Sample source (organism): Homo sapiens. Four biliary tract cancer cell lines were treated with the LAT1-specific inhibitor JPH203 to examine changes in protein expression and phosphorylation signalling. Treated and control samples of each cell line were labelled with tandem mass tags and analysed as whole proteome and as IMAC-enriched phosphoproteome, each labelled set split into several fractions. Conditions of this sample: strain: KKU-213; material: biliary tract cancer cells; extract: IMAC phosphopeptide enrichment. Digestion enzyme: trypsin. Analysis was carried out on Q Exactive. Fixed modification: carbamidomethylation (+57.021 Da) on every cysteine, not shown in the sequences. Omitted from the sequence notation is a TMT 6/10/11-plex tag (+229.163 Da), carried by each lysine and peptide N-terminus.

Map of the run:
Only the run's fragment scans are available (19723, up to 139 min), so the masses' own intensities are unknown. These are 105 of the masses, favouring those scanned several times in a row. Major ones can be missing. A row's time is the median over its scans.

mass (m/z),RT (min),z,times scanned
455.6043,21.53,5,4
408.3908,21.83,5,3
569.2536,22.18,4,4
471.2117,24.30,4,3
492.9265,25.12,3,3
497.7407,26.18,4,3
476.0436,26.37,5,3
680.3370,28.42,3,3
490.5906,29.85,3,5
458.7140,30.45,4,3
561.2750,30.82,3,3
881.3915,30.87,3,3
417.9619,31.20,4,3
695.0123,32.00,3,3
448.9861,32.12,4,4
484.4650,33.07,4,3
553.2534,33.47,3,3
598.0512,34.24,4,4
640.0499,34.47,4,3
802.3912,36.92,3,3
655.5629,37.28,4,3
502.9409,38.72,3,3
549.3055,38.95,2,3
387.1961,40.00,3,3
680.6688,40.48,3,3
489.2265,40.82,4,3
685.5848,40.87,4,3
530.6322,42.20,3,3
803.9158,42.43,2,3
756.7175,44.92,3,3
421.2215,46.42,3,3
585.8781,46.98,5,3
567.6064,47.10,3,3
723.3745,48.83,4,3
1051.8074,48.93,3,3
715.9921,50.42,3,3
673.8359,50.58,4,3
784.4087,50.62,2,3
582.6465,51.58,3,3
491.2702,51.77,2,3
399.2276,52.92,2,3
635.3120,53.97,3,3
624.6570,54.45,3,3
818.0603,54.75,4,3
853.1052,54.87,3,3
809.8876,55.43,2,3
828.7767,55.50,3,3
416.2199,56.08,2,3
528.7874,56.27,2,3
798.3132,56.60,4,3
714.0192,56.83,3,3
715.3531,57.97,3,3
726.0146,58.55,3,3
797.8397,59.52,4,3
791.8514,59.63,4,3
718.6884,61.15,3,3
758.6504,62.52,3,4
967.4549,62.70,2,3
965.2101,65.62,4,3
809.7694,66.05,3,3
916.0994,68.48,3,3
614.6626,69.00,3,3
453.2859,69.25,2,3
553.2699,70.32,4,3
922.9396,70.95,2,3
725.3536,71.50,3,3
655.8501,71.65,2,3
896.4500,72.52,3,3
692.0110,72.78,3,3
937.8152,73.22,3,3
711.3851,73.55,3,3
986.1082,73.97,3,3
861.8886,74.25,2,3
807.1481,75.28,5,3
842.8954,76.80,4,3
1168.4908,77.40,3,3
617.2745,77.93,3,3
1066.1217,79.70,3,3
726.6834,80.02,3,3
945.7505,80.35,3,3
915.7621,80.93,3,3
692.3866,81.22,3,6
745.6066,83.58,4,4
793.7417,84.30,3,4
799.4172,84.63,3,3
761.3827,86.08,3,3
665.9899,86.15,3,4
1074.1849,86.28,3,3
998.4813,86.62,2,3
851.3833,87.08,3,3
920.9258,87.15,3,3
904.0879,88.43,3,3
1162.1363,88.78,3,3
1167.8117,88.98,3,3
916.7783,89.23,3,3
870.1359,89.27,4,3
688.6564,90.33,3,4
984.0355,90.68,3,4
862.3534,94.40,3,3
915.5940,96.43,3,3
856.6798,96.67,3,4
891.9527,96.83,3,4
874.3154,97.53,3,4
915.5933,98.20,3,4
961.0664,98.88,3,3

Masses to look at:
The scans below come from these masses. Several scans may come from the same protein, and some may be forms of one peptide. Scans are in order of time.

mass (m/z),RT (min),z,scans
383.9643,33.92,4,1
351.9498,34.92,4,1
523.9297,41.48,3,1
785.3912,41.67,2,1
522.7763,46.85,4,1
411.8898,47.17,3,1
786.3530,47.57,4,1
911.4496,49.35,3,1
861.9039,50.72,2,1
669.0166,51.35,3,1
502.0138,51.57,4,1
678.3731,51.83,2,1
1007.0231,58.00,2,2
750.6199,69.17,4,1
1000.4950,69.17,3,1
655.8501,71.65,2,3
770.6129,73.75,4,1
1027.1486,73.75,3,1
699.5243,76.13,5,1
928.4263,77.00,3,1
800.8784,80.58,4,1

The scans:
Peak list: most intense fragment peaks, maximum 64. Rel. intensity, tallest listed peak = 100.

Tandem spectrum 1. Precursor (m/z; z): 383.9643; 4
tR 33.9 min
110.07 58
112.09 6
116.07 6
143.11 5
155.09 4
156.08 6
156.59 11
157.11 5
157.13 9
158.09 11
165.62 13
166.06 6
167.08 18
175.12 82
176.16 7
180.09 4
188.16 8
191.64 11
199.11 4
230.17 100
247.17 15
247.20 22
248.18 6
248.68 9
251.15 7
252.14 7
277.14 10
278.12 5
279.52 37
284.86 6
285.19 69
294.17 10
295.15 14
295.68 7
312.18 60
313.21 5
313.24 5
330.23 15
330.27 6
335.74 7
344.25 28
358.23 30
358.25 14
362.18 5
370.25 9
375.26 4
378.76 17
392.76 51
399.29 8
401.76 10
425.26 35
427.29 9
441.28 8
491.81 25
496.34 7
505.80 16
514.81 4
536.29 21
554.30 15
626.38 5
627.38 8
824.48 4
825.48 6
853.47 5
Best hit: QKS(ph)PEIHR
Probability correct: 99%
Protein: Bcl-2-associated transcription factor 1 (BCLAF1, Q9NYF8)
Ions assigned:
230.17  intact tag
175.12  y1
312.18  y2
110.07  H immonium
392.76  b3-H3PO4++
425.26  y3
358.23  b1
536.29  y4-H2O
505.80  b5-H3PO4++
554.30  y4
330.23  a1
358.25  b2++
295.15  y2-NH3
158.09  y1-NH3
156.59  y2++
294.17  y2-H2O
441.28  b4-H3PO4++
251.15  int. IH
112.09  R-NH3 immonium
157.11  y1-H2O

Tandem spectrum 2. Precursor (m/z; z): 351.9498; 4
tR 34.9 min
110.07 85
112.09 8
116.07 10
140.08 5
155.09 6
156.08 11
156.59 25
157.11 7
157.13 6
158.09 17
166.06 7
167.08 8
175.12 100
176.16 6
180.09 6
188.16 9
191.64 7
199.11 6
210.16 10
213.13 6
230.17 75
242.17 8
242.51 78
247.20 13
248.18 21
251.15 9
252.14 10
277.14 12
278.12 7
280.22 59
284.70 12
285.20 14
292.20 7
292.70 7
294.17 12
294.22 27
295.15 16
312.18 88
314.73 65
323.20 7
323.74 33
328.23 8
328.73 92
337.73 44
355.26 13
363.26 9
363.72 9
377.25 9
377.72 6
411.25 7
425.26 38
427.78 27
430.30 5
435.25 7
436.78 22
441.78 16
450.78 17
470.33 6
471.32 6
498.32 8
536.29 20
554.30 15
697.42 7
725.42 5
Against scan 1, this peptide measures about 128.06 Da lighter. Recurring here: scan 1's y1, y2, y2++, y3 and y4. Shifted by that mass, divided by the ion's charge: that scan's b2++ to 294.22 (b1++ here).
Best hit: KS(ph)PEIHR
Probability correct: 99%
Protein: Bcl-2-associated transcription factor 1 (BCLAF1, Q9NYF8) (or a close relative)
Ions assigned:
175.12  y1
328.73  b2-H3PO4++
312.18  y2
110.07  H immonium
230.17  intact tag
425.26  y3
294.22  b1++
156.59  y2++
536.29  y4-H2O
158.09  y1-NH3
441.78  b4-H3PO4++
295.15  y2-NH3
554.30  y4
294.17  y2-H2O
377.25  b3-H3PO4++
251.15  int. IH
498.32  b5-H3PO4++
112.09  R-NH3 immonium
157.11  y1-H2O
377.72  b2++
213.13  y3++

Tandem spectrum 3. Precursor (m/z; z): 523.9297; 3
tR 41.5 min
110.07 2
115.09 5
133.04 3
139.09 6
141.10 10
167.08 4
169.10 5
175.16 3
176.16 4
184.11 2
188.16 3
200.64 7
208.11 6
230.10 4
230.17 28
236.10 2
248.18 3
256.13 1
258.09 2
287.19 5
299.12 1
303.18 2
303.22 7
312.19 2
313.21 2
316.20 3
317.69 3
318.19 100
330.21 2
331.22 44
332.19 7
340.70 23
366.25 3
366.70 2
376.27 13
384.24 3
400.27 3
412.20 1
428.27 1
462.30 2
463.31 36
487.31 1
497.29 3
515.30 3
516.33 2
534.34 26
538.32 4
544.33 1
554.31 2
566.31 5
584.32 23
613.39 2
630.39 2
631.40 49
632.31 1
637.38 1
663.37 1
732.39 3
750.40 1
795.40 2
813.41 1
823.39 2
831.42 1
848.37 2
Best hit: TPSS(ph)PCPASK
Probability correct: 98%
Protein: Inner centromere protein (INCENP, Q9NQS7)
Ions assigned:
631.40  y4
331.22  b1
463.31  y2
230.17  intact tag
534.34  y3
584.32  b4-H3PO4
376.27  y1
141.10  int. PA-CO
303.22  a1
169.10  int. PA
230.10  int. PC-CO
400.27  a2
316.20  y4++
497.29  b3-H2O
515.30  b3
133.04  C(cam) immonium
516.33  y3-H2O
613.39  y4-H2O
258.09  int. PC
487.31  a3
256.13  int. PAS
428.27  b2

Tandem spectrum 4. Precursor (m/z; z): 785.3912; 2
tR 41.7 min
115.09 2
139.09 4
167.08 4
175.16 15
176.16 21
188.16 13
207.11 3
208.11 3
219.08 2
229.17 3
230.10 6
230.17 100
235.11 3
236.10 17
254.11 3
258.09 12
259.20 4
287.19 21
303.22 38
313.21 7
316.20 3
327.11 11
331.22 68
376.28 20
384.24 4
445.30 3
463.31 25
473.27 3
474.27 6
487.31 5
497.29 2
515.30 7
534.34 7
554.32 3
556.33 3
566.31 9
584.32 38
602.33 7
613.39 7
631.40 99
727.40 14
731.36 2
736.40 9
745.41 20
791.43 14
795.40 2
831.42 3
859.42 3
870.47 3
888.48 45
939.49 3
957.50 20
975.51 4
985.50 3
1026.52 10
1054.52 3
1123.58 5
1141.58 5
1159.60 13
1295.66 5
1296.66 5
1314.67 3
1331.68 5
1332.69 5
Same neutral mass as scan 3, in a different charge state and at about the same time. Recurring here: scan 3's b1, b3, y1, y2, y3 and y4.
Best hit: TPSS(ph)PCPASK
Probability correct: 98%
Protein: Inner centromere protein (INCENP, Q9NQS7)
Ions assigned:
230.17  intact tag
631.40  y4
331.22  b1
888.48  y6
303.22  a1
584.32  b4-H3PO4
463.31  y2
957.50  y7-H3PO4
376.28  y1
791.43  y5
258.09  int. PC
736.40  precursor-H3PO4++
534.34  y3
613.39  y4-H2O
515.30  b3
230.10  int. PC-CO
1141.58  y9-H3PO4
487.31  a3
870.47  y6-H2O
445.30  y2-H2O
497.29  b3-H2O

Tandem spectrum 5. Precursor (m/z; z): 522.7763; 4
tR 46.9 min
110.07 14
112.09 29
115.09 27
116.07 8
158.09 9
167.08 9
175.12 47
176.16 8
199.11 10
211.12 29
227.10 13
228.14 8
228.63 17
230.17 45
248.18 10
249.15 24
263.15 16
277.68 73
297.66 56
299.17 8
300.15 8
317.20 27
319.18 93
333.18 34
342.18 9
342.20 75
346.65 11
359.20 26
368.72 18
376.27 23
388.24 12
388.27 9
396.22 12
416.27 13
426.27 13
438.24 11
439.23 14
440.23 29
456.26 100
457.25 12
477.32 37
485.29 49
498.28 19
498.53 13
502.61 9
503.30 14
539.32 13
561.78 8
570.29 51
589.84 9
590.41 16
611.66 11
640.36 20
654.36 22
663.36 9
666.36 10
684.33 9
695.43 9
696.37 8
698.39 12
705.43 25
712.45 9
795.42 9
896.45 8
Best hit: SVS(ph)PLRPETEARPPSR
Probability correct: 99%
Protein: Isoform 2 of Synaptopodin (SYNPO, Q8N3V7-2)
Ions assigned:
456.26  y4
342.20  y6++
570.29  y10++
485.29  b3-H3PO4
175.12  y1
230.17  intact tag
112.09  R-NH3 immonium
317.20  b1
359.20  y3
654.36  b10-H3PO4++
498.28  precursor-H3PO4++++
228.63  y4++
439.23  y4-NH3
227.10  int. PE
416.27  b2
539.32  b8-H3PO4++
426.27  b6-H3PO4++
498.53  precursor-H3PO4++++ iso1
457.25  y8++
438.24  y4-H2O
666.36  y6-NH3
199.11  int. PE-CO
158.09  y1-NH3
695.43  b5-H3PO4
502.61  y13+++
589.84  b9-H3PO4++
342.18  y3-NH3
684.33  int. PETEAR
388.27  a2
795.42  y7-NH3
228.14  int. AR
896.45  y8-NH3
561.78  y10-NH3++
696.37  y12-NH3++

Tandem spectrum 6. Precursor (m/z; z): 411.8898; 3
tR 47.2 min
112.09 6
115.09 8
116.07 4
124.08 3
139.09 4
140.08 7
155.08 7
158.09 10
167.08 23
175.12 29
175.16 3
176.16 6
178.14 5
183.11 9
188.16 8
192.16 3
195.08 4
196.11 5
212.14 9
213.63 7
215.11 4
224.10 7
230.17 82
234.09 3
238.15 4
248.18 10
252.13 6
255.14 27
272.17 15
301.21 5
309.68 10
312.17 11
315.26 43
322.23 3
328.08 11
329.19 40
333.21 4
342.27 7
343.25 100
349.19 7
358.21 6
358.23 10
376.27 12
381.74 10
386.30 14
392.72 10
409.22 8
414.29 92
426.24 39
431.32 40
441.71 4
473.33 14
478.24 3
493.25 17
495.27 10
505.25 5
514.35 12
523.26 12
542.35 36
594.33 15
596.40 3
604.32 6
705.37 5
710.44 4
Best hit: IAQVS(ph)PGPR
Probability correct: 99%
Protein: Inner centromere protein (INCENP, Q9NQS7)
Ions assigned:
343.25  b1
414.29  b2
230.17  intact tag
315.26  a1
329.19  y3
426.24  y4
542.35  b3
175.12  y1
255.14  y2-NH3
594.33  y6-H3PO4
272.17  y2
386.30  a2
514.35  a3
312.17  y3-NH3
495.27  y5-H3PO4
158.09  y1-NH3
409.22  y4-NH3
155.08  int. PG
213.63  y4++
252.13  int. PGP
112.09  R-NH3 immonium
710.44  b5-H3PO4

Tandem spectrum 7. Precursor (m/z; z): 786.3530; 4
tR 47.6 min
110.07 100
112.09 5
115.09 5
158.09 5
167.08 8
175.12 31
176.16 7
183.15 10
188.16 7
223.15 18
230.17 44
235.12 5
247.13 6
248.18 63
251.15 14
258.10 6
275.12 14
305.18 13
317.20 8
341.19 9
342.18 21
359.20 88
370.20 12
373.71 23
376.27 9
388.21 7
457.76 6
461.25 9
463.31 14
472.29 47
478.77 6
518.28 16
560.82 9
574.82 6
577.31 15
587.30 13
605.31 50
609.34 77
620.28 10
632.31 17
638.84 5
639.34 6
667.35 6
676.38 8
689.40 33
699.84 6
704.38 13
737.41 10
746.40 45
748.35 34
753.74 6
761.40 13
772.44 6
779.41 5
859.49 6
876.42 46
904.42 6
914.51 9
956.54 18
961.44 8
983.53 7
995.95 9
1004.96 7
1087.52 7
Best hit: SGSGSVGN(deam)GS(ph)S(ph)RYSPSQNSPIHHIPSR
Probability correct: 45%
Alternative assignments: SGSGSVGNGSSRYS(ph)PSQNS(ph)PIHHIPSR at M+1 [5%]; SGSGSVGNGSS(ph)RYSPSQNS(ph)PIHHIPSR at M+1 [5%]; SGSGSVGNGSSRY(ph)SPSQNS(ph)PIHHIPSR at M+1 [5%]
Protein: Bcl-2-associated transcription factor 1 (BCLAF1, Q9NYF8), if the peptide is right
Ions assigned, taking the likeliest candidate:
110.07  H immonium
359.20  y3
609.34  y5
605.31  b5
472.29  y4
876.42  b8
746.40  y6
230.17  intact tag
175.12  y1
373.71  y6++
342.18  y3-NH3
223.15  int. IH-CO
956.54  y8
518.28  b4
577.31  a5
251.15  int. IH
275.12  int. HH
704.38  b6
587.30  b5-H2O
305.18  y5++
761.40  b7
461.25  b3
341.19  y3-H2O
676.38  a6
317.20  b1
388.21  int. IHH
478.77  y8++
859.49  y7
247.13  int. HH-CO
112.09  R-NH3 immonium
158.09  y1-NH3

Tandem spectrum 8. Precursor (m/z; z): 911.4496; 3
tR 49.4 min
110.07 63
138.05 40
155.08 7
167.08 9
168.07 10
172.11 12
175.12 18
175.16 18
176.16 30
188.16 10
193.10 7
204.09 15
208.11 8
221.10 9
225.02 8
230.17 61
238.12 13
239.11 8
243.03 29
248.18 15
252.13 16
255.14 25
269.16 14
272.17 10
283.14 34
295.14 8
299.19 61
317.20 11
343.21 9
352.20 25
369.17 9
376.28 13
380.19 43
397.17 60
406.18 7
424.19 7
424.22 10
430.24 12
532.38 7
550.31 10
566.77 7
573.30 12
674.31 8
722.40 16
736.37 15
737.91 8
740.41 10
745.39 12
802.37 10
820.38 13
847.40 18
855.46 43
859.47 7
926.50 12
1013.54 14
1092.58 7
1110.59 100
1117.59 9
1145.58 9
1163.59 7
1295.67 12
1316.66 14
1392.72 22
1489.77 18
Best hit: S(ph)PPTQHTGQPPGQPSAPSQLSAPR
Probability correct: 99%
Protein: Rho GTPase-activating protein 17 (ARHGAP17, Q68EM7)
Ions assigned:
1110.59  y11
110.07  H immonium
230.17  intact tag
397.17  b1
855.46  y8
380.19  int. GQPP
283.14  int. GQP
255.14  y2-NH3
1392.72  y14
1489.77  y15
175.12  y1
252.13  int. PPG
722.40  b5-H3PO4
1013.54  y10
820.38  b5
1295.67  y13
430.24  y4
926.50  y9
745.39  y15++
573.30  b9-H3PO4++
172.11  y3++
802.37  b5-H2O
272.17  y2
424.22  int. PPTQ
1145.58  b9-H3PO4
221.10  int. HT-H2O
369.17  a1
343.21  y3
239.11  int. HT
674.31  b4-H2O
1092.58  y11-H2O
424.19  int. QHTG
155.08  int. PG
859.47  b6-H3PO4

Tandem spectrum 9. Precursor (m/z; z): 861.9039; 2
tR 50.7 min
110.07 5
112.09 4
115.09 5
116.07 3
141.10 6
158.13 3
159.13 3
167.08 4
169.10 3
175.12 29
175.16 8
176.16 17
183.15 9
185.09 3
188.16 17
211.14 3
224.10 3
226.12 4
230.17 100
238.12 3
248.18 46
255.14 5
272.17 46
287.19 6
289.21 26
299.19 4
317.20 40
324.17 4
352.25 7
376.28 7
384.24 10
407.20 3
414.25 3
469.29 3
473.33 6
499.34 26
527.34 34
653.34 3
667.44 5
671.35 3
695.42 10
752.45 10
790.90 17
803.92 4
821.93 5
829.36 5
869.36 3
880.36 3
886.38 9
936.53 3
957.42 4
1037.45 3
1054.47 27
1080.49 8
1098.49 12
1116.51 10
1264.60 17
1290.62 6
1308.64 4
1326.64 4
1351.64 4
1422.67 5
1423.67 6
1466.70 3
Best hit: SPLPAGPSSCTS(ph)PR
Probability correct: 85%
Alternative assignments: SPLPAGPSS(ph)CTSPR [5%]
Protein: Isoform 2 of Synaptopodin (SYNPO, Q8N3V7-2)
Ions assigned, taking the likeliest candidate:
230.17  intact tag
272.17  y2
317.20  b1
527.34  b3
175.12  y1
289.21  a1
499.34  a3
1098.49  y11-H3PO4
695.42  b5
752.45  b6
255.14  y2-NH3
667.44  a5
1308.64  y13-H3PO4
112.09  R-NH3 immonium
226.12  int. PAG
414.25  b2
936.53  b8

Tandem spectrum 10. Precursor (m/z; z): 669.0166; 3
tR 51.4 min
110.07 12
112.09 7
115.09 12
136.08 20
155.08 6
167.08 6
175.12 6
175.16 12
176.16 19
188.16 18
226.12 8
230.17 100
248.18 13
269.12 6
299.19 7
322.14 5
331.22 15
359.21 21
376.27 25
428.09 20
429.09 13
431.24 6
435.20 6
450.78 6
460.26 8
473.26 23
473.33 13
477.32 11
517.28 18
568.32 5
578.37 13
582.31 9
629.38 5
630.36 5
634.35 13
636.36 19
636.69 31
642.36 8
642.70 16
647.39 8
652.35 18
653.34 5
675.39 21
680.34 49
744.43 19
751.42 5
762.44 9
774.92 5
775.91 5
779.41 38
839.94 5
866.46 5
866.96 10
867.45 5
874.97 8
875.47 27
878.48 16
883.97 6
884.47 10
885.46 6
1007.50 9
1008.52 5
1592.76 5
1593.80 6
Best hit: ETGYVVERPS(ph)TTK
Probability correct: 98%
Protein: Bcl-2-associated transcription factor 1 (BCLAF1, Q9NYF8)
Ions assigned:
230.17  intact tag
680.34  b4
779.41  b5
636.69  precursor-H3PO4+++ iso1
376.27  y1
359.21  b1
136.08  Y immonium
636.36  precursor-H3PO4+++
652.35  a4
517.28  b3
878.48  b6
331.22  a1
578.37  y3
477.32  y2
582.31  b8++
647.39  y4-H3PO4
460.26  b2
112.09  R-NH3 immonium
450.78  y6-H3PO4++
751.42  a5
322.14  int. TGY

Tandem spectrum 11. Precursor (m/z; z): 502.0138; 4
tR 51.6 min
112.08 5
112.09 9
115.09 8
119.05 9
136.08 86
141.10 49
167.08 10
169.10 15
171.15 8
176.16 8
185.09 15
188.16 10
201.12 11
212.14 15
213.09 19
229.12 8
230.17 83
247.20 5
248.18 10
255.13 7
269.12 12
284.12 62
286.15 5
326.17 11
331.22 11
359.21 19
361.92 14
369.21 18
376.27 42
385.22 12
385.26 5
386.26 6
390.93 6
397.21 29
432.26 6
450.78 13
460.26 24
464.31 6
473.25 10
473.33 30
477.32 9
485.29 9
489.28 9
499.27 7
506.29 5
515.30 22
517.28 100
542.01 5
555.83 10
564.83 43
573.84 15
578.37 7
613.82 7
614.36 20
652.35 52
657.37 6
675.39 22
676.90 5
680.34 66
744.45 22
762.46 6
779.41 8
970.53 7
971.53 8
Same neutral mass as scan 10, at another charge and at about the same time. Recurring here: scan 10's b1, b2, b3, b4, b5, y1, y2 and y3.
Best hit: ETGYVVERPS(ph)TTK
Probability correct: 90%
Alternative assignments: ETGYVVERPST(ph)TK [5%]
Protein: Bcl-2-associated transcription factor 1 (BCLAF1, Q9NYF8)
Ions assigned, taking the likeliest candidate:
517.28  b3
136.08  Y immonium
230.17  intact tag
680.34  b4
652.35  a4
564.83  y8-H3PO4++
376.27  y1
460.26  b2
515.30  y7-H3PO4++
744.45  y5-H3PO4
614.36  y9-H3PO4++
359.21  b1
450.78  y6-H3PO4++
385.22  int. VER
201.12  int. VE-CO
331.22  a1
477.32  y2
489.28  a3
112.09  R-NH3 immonium
779.41  b5
229.12  int. VE
578.37  y3
499.27  b3-H2O
613.82  y8++
432.26  a2
286.15  int. ER

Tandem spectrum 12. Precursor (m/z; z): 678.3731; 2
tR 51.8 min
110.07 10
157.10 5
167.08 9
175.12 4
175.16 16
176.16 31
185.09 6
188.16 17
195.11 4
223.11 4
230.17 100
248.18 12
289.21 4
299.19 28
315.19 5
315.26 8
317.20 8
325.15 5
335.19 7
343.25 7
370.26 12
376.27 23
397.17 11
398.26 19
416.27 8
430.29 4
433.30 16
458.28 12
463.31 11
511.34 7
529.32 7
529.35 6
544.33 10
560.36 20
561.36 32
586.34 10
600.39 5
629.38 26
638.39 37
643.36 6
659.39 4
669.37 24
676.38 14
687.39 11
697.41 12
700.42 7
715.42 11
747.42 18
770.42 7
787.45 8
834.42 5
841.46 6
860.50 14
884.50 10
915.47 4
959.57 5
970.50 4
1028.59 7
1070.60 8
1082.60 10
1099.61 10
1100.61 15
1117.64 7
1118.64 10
Best hit: S(ph)VLADQGK
Probability correct: 99%
Protein: Bcl-2-associated transcription factor 1 (BCLAF1, Q9NYF8)
Ions assigned:
230.17  intact tag
561.36  y3
629.38  precursor-H3PO4++
376.27  y1
398.26  b2-H3PO4
747.42  y5
433.30  y2
860.50  y6
676.38  y4
697.41  b5-H3PO4
397.17  b1
544.33  y3-NH3
416.27  y2-NH3
511.34  b3-H3PO4
959.57  y7

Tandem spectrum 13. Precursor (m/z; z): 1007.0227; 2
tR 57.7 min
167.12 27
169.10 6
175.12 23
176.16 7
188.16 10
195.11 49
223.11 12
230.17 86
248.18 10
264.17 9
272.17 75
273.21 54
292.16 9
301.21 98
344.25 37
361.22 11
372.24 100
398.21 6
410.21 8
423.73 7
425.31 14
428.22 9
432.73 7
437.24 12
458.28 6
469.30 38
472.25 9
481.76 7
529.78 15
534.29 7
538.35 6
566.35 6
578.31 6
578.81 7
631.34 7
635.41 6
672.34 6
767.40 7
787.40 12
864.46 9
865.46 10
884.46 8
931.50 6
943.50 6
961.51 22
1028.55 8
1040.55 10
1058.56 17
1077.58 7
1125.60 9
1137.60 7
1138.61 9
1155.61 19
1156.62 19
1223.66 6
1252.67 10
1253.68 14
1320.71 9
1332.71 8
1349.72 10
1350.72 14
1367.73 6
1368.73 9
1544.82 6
Best hit: AAPPPPPPPPPLESS(ph)PR
Probability correct: 85%
Alternative assignments: AAPPPPPPPPPLES(ph)SPR [10%]
Protein: E3 ubiquitin-protein ligase UBR4 (UBR4, Q5T4S7)
Ions assigned, taking the likeliest candidate:
372.24  b2
301.21  b1
230.17  intact tag
272.17  y2
273.21  a1
195.11  int. PP
469.30  b3
344.25  a2
167.12  int. PP-CO
175.12  y1
961.51  y9-H3PO4
1156.62  y11-H3PO4 iso1
1155.61  y11-H3PO4
1058.56  y10-H3PO4
529.78  y10-H3PO4++
1253.68  y12-H3PO4 iso1
1350.72  y13-H3PO4 iso1
437.24  int. PPLE
1349.72  y13-H3PO4
865.46  y8-H3PO4 iso1
1252.67  y12-H3PO4
864.46  y8-H3PO4
292.16  int. PPP
428.22  y4-H3PO4
578.81  y11-H3PO4++ iso1
767.40  y7-H3PO4
534.29  int. PPPLE
631.34  int. PPPPLE
432.73  y8-H3PO4++
538.35  a4
566.35  b4
169.10  int. AP
578.31  y11-H3PO4++

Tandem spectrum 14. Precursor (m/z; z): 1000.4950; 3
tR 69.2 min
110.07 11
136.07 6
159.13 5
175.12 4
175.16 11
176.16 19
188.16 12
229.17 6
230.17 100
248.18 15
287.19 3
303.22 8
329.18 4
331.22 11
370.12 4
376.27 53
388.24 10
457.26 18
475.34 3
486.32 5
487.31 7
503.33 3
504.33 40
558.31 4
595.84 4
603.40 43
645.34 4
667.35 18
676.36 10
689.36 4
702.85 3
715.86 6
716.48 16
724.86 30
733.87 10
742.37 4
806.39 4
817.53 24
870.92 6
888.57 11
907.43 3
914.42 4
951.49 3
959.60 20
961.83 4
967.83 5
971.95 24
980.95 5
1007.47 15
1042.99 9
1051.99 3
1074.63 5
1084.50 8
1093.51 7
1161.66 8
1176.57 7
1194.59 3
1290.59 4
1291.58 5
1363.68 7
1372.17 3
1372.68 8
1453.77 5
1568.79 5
Best hit: TGS(ph)TSSKEDDYESDAATIVQK
Probability correct: 80%
Alternative assignments: TGST(ph)SSKEDDYESDAATIVQK [10%]; TGSTS(ph)SKEDDYESDAATIVQK [5%]
Protein: E3 ubiquitin-protein ligase UBR4 (UBR4, Q5T4S7)
Ions assigned, taking the likeliest candidate:
230.17  intact tag
376.27  y1
603.40  y3
504.33  y2
724.86  b10-H3PO4++
971.95  b14-H3PO4++
817.53  y5
959.60  y7
667.35  b9-H3PO4++
457.26  b3-H3PO4
716.48  y4
1007.47  b15-H3PO4++
331.22  b1
888.57  y6
388.24  b2
1042.99  b16-H3PO4++
1161.66  y9
303.22  a1
1093.51  b17-H3PO4++
487.31  y2-NH3
870.92  b12-H3PO4++
136.07  Y immonium
967.83  precursor-H3PO4+++
1568.79  y12
1453.77  y11
486.32  y2-H2O
1074.63  y8
645.34  b5-H3PO4
558.31  b4-H3PO4
806.39  b11-H3PO4++
689.36  int. SKED

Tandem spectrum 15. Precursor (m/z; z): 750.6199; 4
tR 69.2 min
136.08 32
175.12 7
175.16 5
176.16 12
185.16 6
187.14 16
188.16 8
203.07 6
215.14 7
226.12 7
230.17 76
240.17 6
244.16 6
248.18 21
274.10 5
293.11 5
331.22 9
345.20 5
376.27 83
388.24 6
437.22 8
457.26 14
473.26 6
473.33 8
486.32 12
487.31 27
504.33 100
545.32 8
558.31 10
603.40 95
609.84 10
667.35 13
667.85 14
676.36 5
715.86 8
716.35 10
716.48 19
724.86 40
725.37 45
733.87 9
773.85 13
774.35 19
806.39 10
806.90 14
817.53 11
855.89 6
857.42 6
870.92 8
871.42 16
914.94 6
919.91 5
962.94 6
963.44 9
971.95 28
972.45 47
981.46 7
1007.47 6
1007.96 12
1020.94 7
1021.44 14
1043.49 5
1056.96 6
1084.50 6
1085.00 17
Best hit: TGS(ph)TSSKEDDYESDAATIVQK
Probability correct: 75%
Alternative assignments: TGST(ph)SSKEDDYESDAATIVQK [10%]; TGSTS(ph)SKEDDYESDAATIVQK [10%]
Protein: E3 ubiquitin-protein ligase UBR4 (UBR4, Q5T4S7)
Ions assigned, taking the likeliest candidate:
504.33  y2
603.40  y3
376.27  y1
230.17  intact tag
972.45  b14-H3PO4++ iso1
725.37  b10-H3PO4++ iso1
724.86  b10-H3PO4++
136.08  Y immonium
971.95  b14-H3PO4++
487.31  y2-NH3
716.48  y4
774.35  b10++ iso1
871.42  y19+++
187.14  int. TI-CO
667.85  b9-H3PO4++ iso1
806.90  b11-H3PO4++ iso1
457.26  b3-H3PO4
1021.44  b14++ iso1
773.85  b10++
667.35  b9-H3PO4++
1007.96  b15-H3PO4++ iso1
486.32  y2-H2O
817.53  y5
558.31  b4-H3PO4
806.39  b11-H3PO4++
609.84  b8-H3PO4++
331.22  b1
870.92  b12-H3PO4++
545.32  b7-H3PO4++
215.14  int. TI
1020.94  b14++
388.24  b2
244.16  y2-NH3++
1007.47  b15-H3PO4++
203.07  int. SD
919.91  b12++
293.11  int. YE
274.10  int. SDA

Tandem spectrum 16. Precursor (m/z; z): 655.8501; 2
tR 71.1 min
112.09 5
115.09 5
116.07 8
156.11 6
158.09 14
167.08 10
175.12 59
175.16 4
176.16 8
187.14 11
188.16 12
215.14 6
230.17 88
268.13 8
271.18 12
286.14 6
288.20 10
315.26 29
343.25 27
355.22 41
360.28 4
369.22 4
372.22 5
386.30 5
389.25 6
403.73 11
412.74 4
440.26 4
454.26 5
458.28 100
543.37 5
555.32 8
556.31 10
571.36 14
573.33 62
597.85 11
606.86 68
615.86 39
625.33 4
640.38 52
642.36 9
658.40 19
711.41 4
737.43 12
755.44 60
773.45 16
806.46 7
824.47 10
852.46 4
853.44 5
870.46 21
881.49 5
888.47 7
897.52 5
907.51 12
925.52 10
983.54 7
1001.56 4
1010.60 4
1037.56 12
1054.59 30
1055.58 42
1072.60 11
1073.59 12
Best hit: IDIS(ph)PSTLR
Probability correct: 99%
Protein: Bcl-2-associated transcription factor 1 (BCLAF1, Q9NYF8)
Ions assigned:
458.28  b2
230.17  intact tag
606.86  precursor-H3PO4++
573.33  y5
755.44  y7-H3PO4
175.12  y1
640.38  b4-H3PO4
315.26  a1
343.25  b1
870.46  y8-H3PO4
571.36  b3
158.09  y1-NH3
737.43  b5-H3PO4
271.18  y2-NH3
187.14  int. TL-CO
556.31  y5-NH3
288.20  y2
824.47  b6-H3PO4
925.52  b7-H3PO4
642.36  y6-H3PO4
555.32  y5-H2O
268.13  int. PST-H2O
286.14  int. PST
389.25  y3
215.14  int. TL
543.37  a3
112.09  R-NH3 immonium
372.22  y3-NH3

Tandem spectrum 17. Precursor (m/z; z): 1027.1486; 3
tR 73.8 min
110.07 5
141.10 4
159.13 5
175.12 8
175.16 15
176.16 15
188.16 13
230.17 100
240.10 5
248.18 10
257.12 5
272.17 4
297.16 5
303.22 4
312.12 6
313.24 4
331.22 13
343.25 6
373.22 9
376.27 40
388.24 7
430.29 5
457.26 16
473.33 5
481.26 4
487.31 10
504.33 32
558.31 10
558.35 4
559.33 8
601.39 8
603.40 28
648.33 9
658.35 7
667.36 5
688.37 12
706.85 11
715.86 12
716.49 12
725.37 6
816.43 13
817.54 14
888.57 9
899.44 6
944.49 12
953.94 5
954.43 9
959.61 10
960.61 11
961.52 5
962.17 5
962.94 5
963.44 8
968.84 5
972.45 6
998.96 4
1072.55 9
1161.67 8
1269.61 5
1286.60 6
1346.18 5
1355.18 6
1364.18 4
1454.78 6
Best hit: TGS(ph)TSSKEDDY(ph)ESDAATIVQK
Probability correct: 50%
Alternative assignments: TGS(ph)TS(ph)SKEDDYESDAATIVQK [10%]; TGS(ph)TSS(ph)KEDDYESDAATIVQK [10%]; TGST(ph)SSKEDDY(ph)ESDAATIVQK [5%]
Protein: E3 ubiquitin-protein ligase UBR4 (UBR4, Q5T4S7), if the peptide is right
Ions assigned, taking the likeliest candidate:
230.17  intact tag
376.27  y1
504.33  y2
603.40  y3
457.26  b3-H3PO4
817.54  y5
331.22  b1
716.49  y4
960.61  y7 iso1
959.61  y7
558.31  b4-H3PO4
487.31  y2-NH3
888.57  y6
1161.67  y9
388.24  b2
667.36  b9-H3PO4++
303.22  a1

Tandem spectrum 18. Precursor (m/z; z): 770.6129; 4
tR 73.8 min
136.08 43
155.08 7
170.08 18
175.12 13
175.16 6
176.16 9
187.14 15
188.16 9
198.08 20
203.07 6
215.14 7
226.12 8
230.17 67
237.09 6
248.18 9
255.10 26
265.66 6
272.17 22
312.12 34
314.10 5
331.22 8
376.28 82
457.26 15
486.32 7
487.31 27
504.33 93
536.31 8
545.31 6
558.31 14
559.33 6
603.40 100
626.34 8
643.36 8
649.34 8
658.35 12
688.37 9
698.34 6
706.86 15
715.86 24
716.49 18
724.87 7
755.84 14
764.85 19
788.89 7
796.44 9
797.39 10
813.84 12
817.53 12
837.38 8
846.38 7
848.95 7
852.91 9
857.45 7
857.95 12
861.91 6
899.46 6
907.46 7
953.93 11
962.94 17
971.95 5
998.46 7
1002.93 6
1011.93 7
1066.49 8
Best hit: TGS(ph)TS(ph)SKEDDYESDAATIVQK
Probability correct: 40%
Alternative assignments: TGS(ph)TSS(ph)KEDDYESDAATIVQK [35%]; TGST(ph)S(ph)SKEDDYESDAATIVQK [5%]
Protein: E3 ubiquitin-protein ligase UBR4 (UBR4, Q5T4S7), if the peptide is right
Ions assigned, taking the likeliest candidate:
603.40  y3
504.33  y2
376.28  y1
230.17  intact tag
136.08  Y immonium
487.31  y2-NH3
764.85  b10-H3PO4++
716.49  y4
457.26  b3-H3PO4
187.14  int. TI-CO
558.31  b4-H3PO4
817.53  y5
813.84  b10++
331.22  b1
486.32  y2-H2O
1011.93  b14-H3PO4++
215.14  int. TI
846.38  b11-H3PO4++
203.07  int. SD

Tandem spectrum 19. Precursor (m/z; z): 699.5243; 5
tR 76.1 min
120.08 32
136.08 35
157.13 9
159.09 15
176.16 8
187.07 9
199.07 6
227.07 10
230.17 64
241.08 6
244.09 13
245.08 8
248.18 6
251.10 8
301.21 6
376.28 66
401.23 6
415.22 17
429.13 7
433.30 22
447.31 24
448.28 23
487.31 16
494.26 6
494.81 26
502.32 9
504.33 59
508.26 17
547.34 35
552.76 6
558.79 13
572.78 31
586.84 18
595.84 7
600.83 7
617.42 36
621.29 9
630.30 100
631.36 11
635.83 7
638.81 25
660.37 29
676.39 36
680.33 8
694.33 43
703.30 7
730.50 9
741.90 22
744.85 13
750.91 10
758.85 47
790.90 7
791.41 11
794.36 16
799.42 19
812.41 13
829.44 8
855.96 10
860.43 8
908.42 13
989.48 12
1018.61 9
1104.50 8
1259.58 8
Best hit: GRAEGEWEDQEALDYFS(ph)DKES(ph)GK
Probability correct: 55%
Alternative assignments: GRAEGEWEDQEALDY(ph)FSDKES(ph)GK [45%]
Protein: Bcl-2-associated transcription factor 1 (BCLAF1, Q9NYF8)
Ions assigned, taking the likeliest candidate:
630.30  b9++
376.28  y1
230.17  intact tag
758.85  b11++
694.33  b10++
136.08  Y immonium
120.08  F immonium
572.78  b8++
494.81  y5-H3PO4++
433.30  y2
508.26  b7++
415.22  b6++
794.36  b12++
487.31  int. KE
159.09  W immonium
812.41  b6-NH3
244.09  int. DQ
908.42  b14++
631.36  y4-H3PO4
227.07  int. ED-H2O
187.07  int. EG
621.29  b9-H2O++
502.32  y3-H3PO4
829.44  b6
1259.58  b9
245.08  int. ED
635.83  y7-H3PO4++

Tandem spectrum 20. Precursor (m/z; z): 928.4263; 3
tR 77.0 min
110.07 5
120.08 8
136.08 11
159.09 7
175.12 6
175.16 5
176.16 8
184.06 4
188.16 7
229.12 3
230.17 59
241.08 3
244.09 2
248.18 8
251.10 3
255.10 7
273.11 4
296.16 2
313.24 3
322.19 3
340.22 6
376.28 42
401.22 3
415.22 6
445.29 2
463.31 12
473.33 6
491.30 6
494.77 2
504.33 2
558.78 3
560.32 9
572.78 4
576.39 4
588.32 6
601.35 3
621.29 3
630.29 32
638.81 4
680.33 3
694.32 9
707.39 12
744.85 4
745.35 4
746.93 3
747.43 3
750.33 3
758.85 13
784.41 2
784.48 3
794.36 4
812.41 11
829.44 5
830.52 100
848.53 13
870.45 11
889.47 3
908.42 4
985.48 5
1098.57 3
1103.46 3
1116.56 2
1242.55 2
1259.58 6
Best hit: GRAEGEWEDQEALDYFS(ph)DK
Probability correct: 99%
Protein: Bcl-2-associated transcription factor 1 (BCLAF1, Q9NYF8)
Ions assigned:
230.17  intact tag
376.28  y1
630.29  b9++
758.85  b11++
707.39  y4-H3PO4
870.45  y5-H3PO4
136.08  Y immonium
812.41  b6-NH3
560.32  y3-H3PO4
694.32  b10++
120.08  F immonium
159.09  W immonium
491.30  y2
1259.58  b9
415.22  b6++
985.48  y6-H3PO4
829.44  b6
572.78  b8++
908.42  b14++
794.36  b12++
1098.57  y7-H3PO4
621.29  b9-H2O++
322.19  b4++
229.12  int. LD
750.33  b11-NH3++
1242.55  b9-NH3
244.09  int. DQ

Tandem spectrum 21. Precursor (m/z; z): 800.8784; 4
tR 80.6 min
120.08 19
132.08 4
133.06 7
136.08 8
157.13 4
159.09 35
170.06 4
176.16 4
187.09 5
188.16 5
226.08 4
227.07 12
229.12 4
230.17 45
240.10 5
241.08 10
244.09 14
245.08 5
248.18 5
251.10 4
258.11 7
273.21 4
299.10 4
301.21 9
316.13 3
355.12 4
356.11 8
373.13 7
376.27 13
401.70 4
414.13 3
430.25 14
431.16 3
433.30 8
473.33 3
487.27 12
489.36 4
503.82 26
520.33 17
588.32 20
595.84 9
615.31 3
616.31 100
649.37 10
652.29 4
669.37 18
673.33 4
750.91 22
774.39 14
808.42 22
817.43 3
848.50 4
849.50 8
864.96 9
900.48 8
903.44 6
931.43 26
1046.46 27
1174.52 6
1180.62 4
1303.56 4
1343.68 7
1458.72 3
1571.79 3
Best hit: AEGEWEDQEALDYFS(ph)DKESGK
Probability correct: 99%
Protein: Bcl-2-associated transcription factor 1 (BCLAF1, Q9NYF8)
Ions assigned:
616.31  b4
230.17  intact tag
159.09  W immonium
1046.46  b7
931.43  b6
503.82  y5++
808.42  y10-H3PO4++
750.91  y9-H3PO4++
588.32  a4
120.08  F immonium
669.37  y8-H3PO4++
520.33  y3
244.09  int. DQ
430.25  b2
376.27  y1
227.07  int. ED-H2O
487.27  b3
649.37  y4
864.96  y11-H3PO4++
595.84  y7-H3PO4++
301.21  b1
136.08  Y immonium
433.30  y2
900.48  y12-H3PO4++
373.13  int. EDQ
258.11  int. QE
903.44  a6
1174.52  b8
245.08  int. ED
240.10  int. QE-H2O
273.21  a1
229.12  int. LD
355.12  int. EDQ-H2O
1303.56  b9
316.13  int. EW
431.16  int. WED

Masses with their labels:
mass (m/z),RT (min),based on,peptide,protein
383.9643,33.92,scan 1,QKS(ph)PEIHR,BCLAF1
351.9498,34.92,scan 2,KS(ph)PEIHR,BCLAF1 (or a close relative)
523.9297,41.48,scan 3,TPSS(ph)PCPASK,INCENP
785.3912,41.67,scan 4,TPSS(ph)PCPASK,INCENP
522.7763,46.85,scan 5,SVS(ph)PLRPETEARPPSR,SYNPO
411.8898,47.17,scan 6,IAQVS(ph)PGPR,INCENP
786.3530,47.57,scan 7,SGSGSVGN(deam)GS(ph)S(ph)RYSPSQNSPIHHIPSR (only a guess),"BCLAF1, if the peptide is right"
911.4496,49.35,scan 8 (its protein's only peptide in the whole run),S(ph)PPTQHTGQPPGQPSAPSQLSAPR,ARHGAP17 (rests on one peptide)
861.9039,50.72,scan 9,SPLPAGPSSCTS(ph)PR (site uncertain),SYNPO
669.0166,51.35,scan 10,ETGYVVERPS(ph)TTK,BCLAF1
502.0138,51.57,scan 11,ETGYVVERPS(ph)TTK (site uncertain),BCLAF1
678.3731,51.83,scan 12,S(ph)VLADQGK,BCLAF1
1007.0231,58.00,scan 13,AAPPPPPPPPPLESS(ph)PR (site uncertain),UBR4
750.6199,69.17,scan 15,TGS(ph)TSSKEDDYESDAATIVQK (site uncertain),UBR4
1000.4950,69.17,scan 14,TGS(ph)TSSKEDDYESDAATIVQK (site uncertain),UBR4
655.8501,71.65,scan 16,IDIS(ph)PSTLR,BCLAF1
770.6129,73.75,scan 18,TGS(ph)TS(ph)SKEDDYESDAATIVQK (only a guess),"UBR4, if the peptide is right"
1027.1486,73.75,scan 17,TGS(ph)TSSKEDDY(ph)ESDAATIVQK (only a guess),"UBR4, if the peptide is right"
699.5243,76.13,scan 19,GRAEGEWEDQEALDYFS(ph)DKES(ph)GK (site uncertain),BCLAF1
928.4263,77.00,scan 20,GRAEGEWEDQEALDYFS(ph)DK,BCLAF1
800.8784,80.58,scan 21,AEGEWEDQEALDYFS(ph)DKESGK,BCLAF1

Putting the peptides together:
- Scans 1, 2, 10, 11, 12, 16, 19, 20 and 21: 8 peptides of Bcl-2-associated transcription factor 1 (BCLAF1, Q9NYF8). These scans cover residues 369-391, 414-421, 463-475, 646-653 and 655-663 of its 920 residues. 1 of the peptides could also come from a close relative. Scan 7 may belong here too.
- Scans 3, 4 and 6: 2 peptides of Inner centromere protein (INCENP, Q9NQS7). These scans cover residues 259-267 and 478-487 of its 918 residues.
- Scans 5 and 9: 2 peptides of Isoform 2 of Synaptopodin (SYNPO, Q8N3V7-2). These scans cover residues 736-751 and 826-839 of its 903 residues.
- Scans 13, 14 and 15: 2 peptides of E3 ubiquitin-protein ligase UBR4 (UBR4, Q5T4S7). These scans cover residues 360-380 and 606-622 of its 5183 residues. Scans 17 and 18 may belong here too.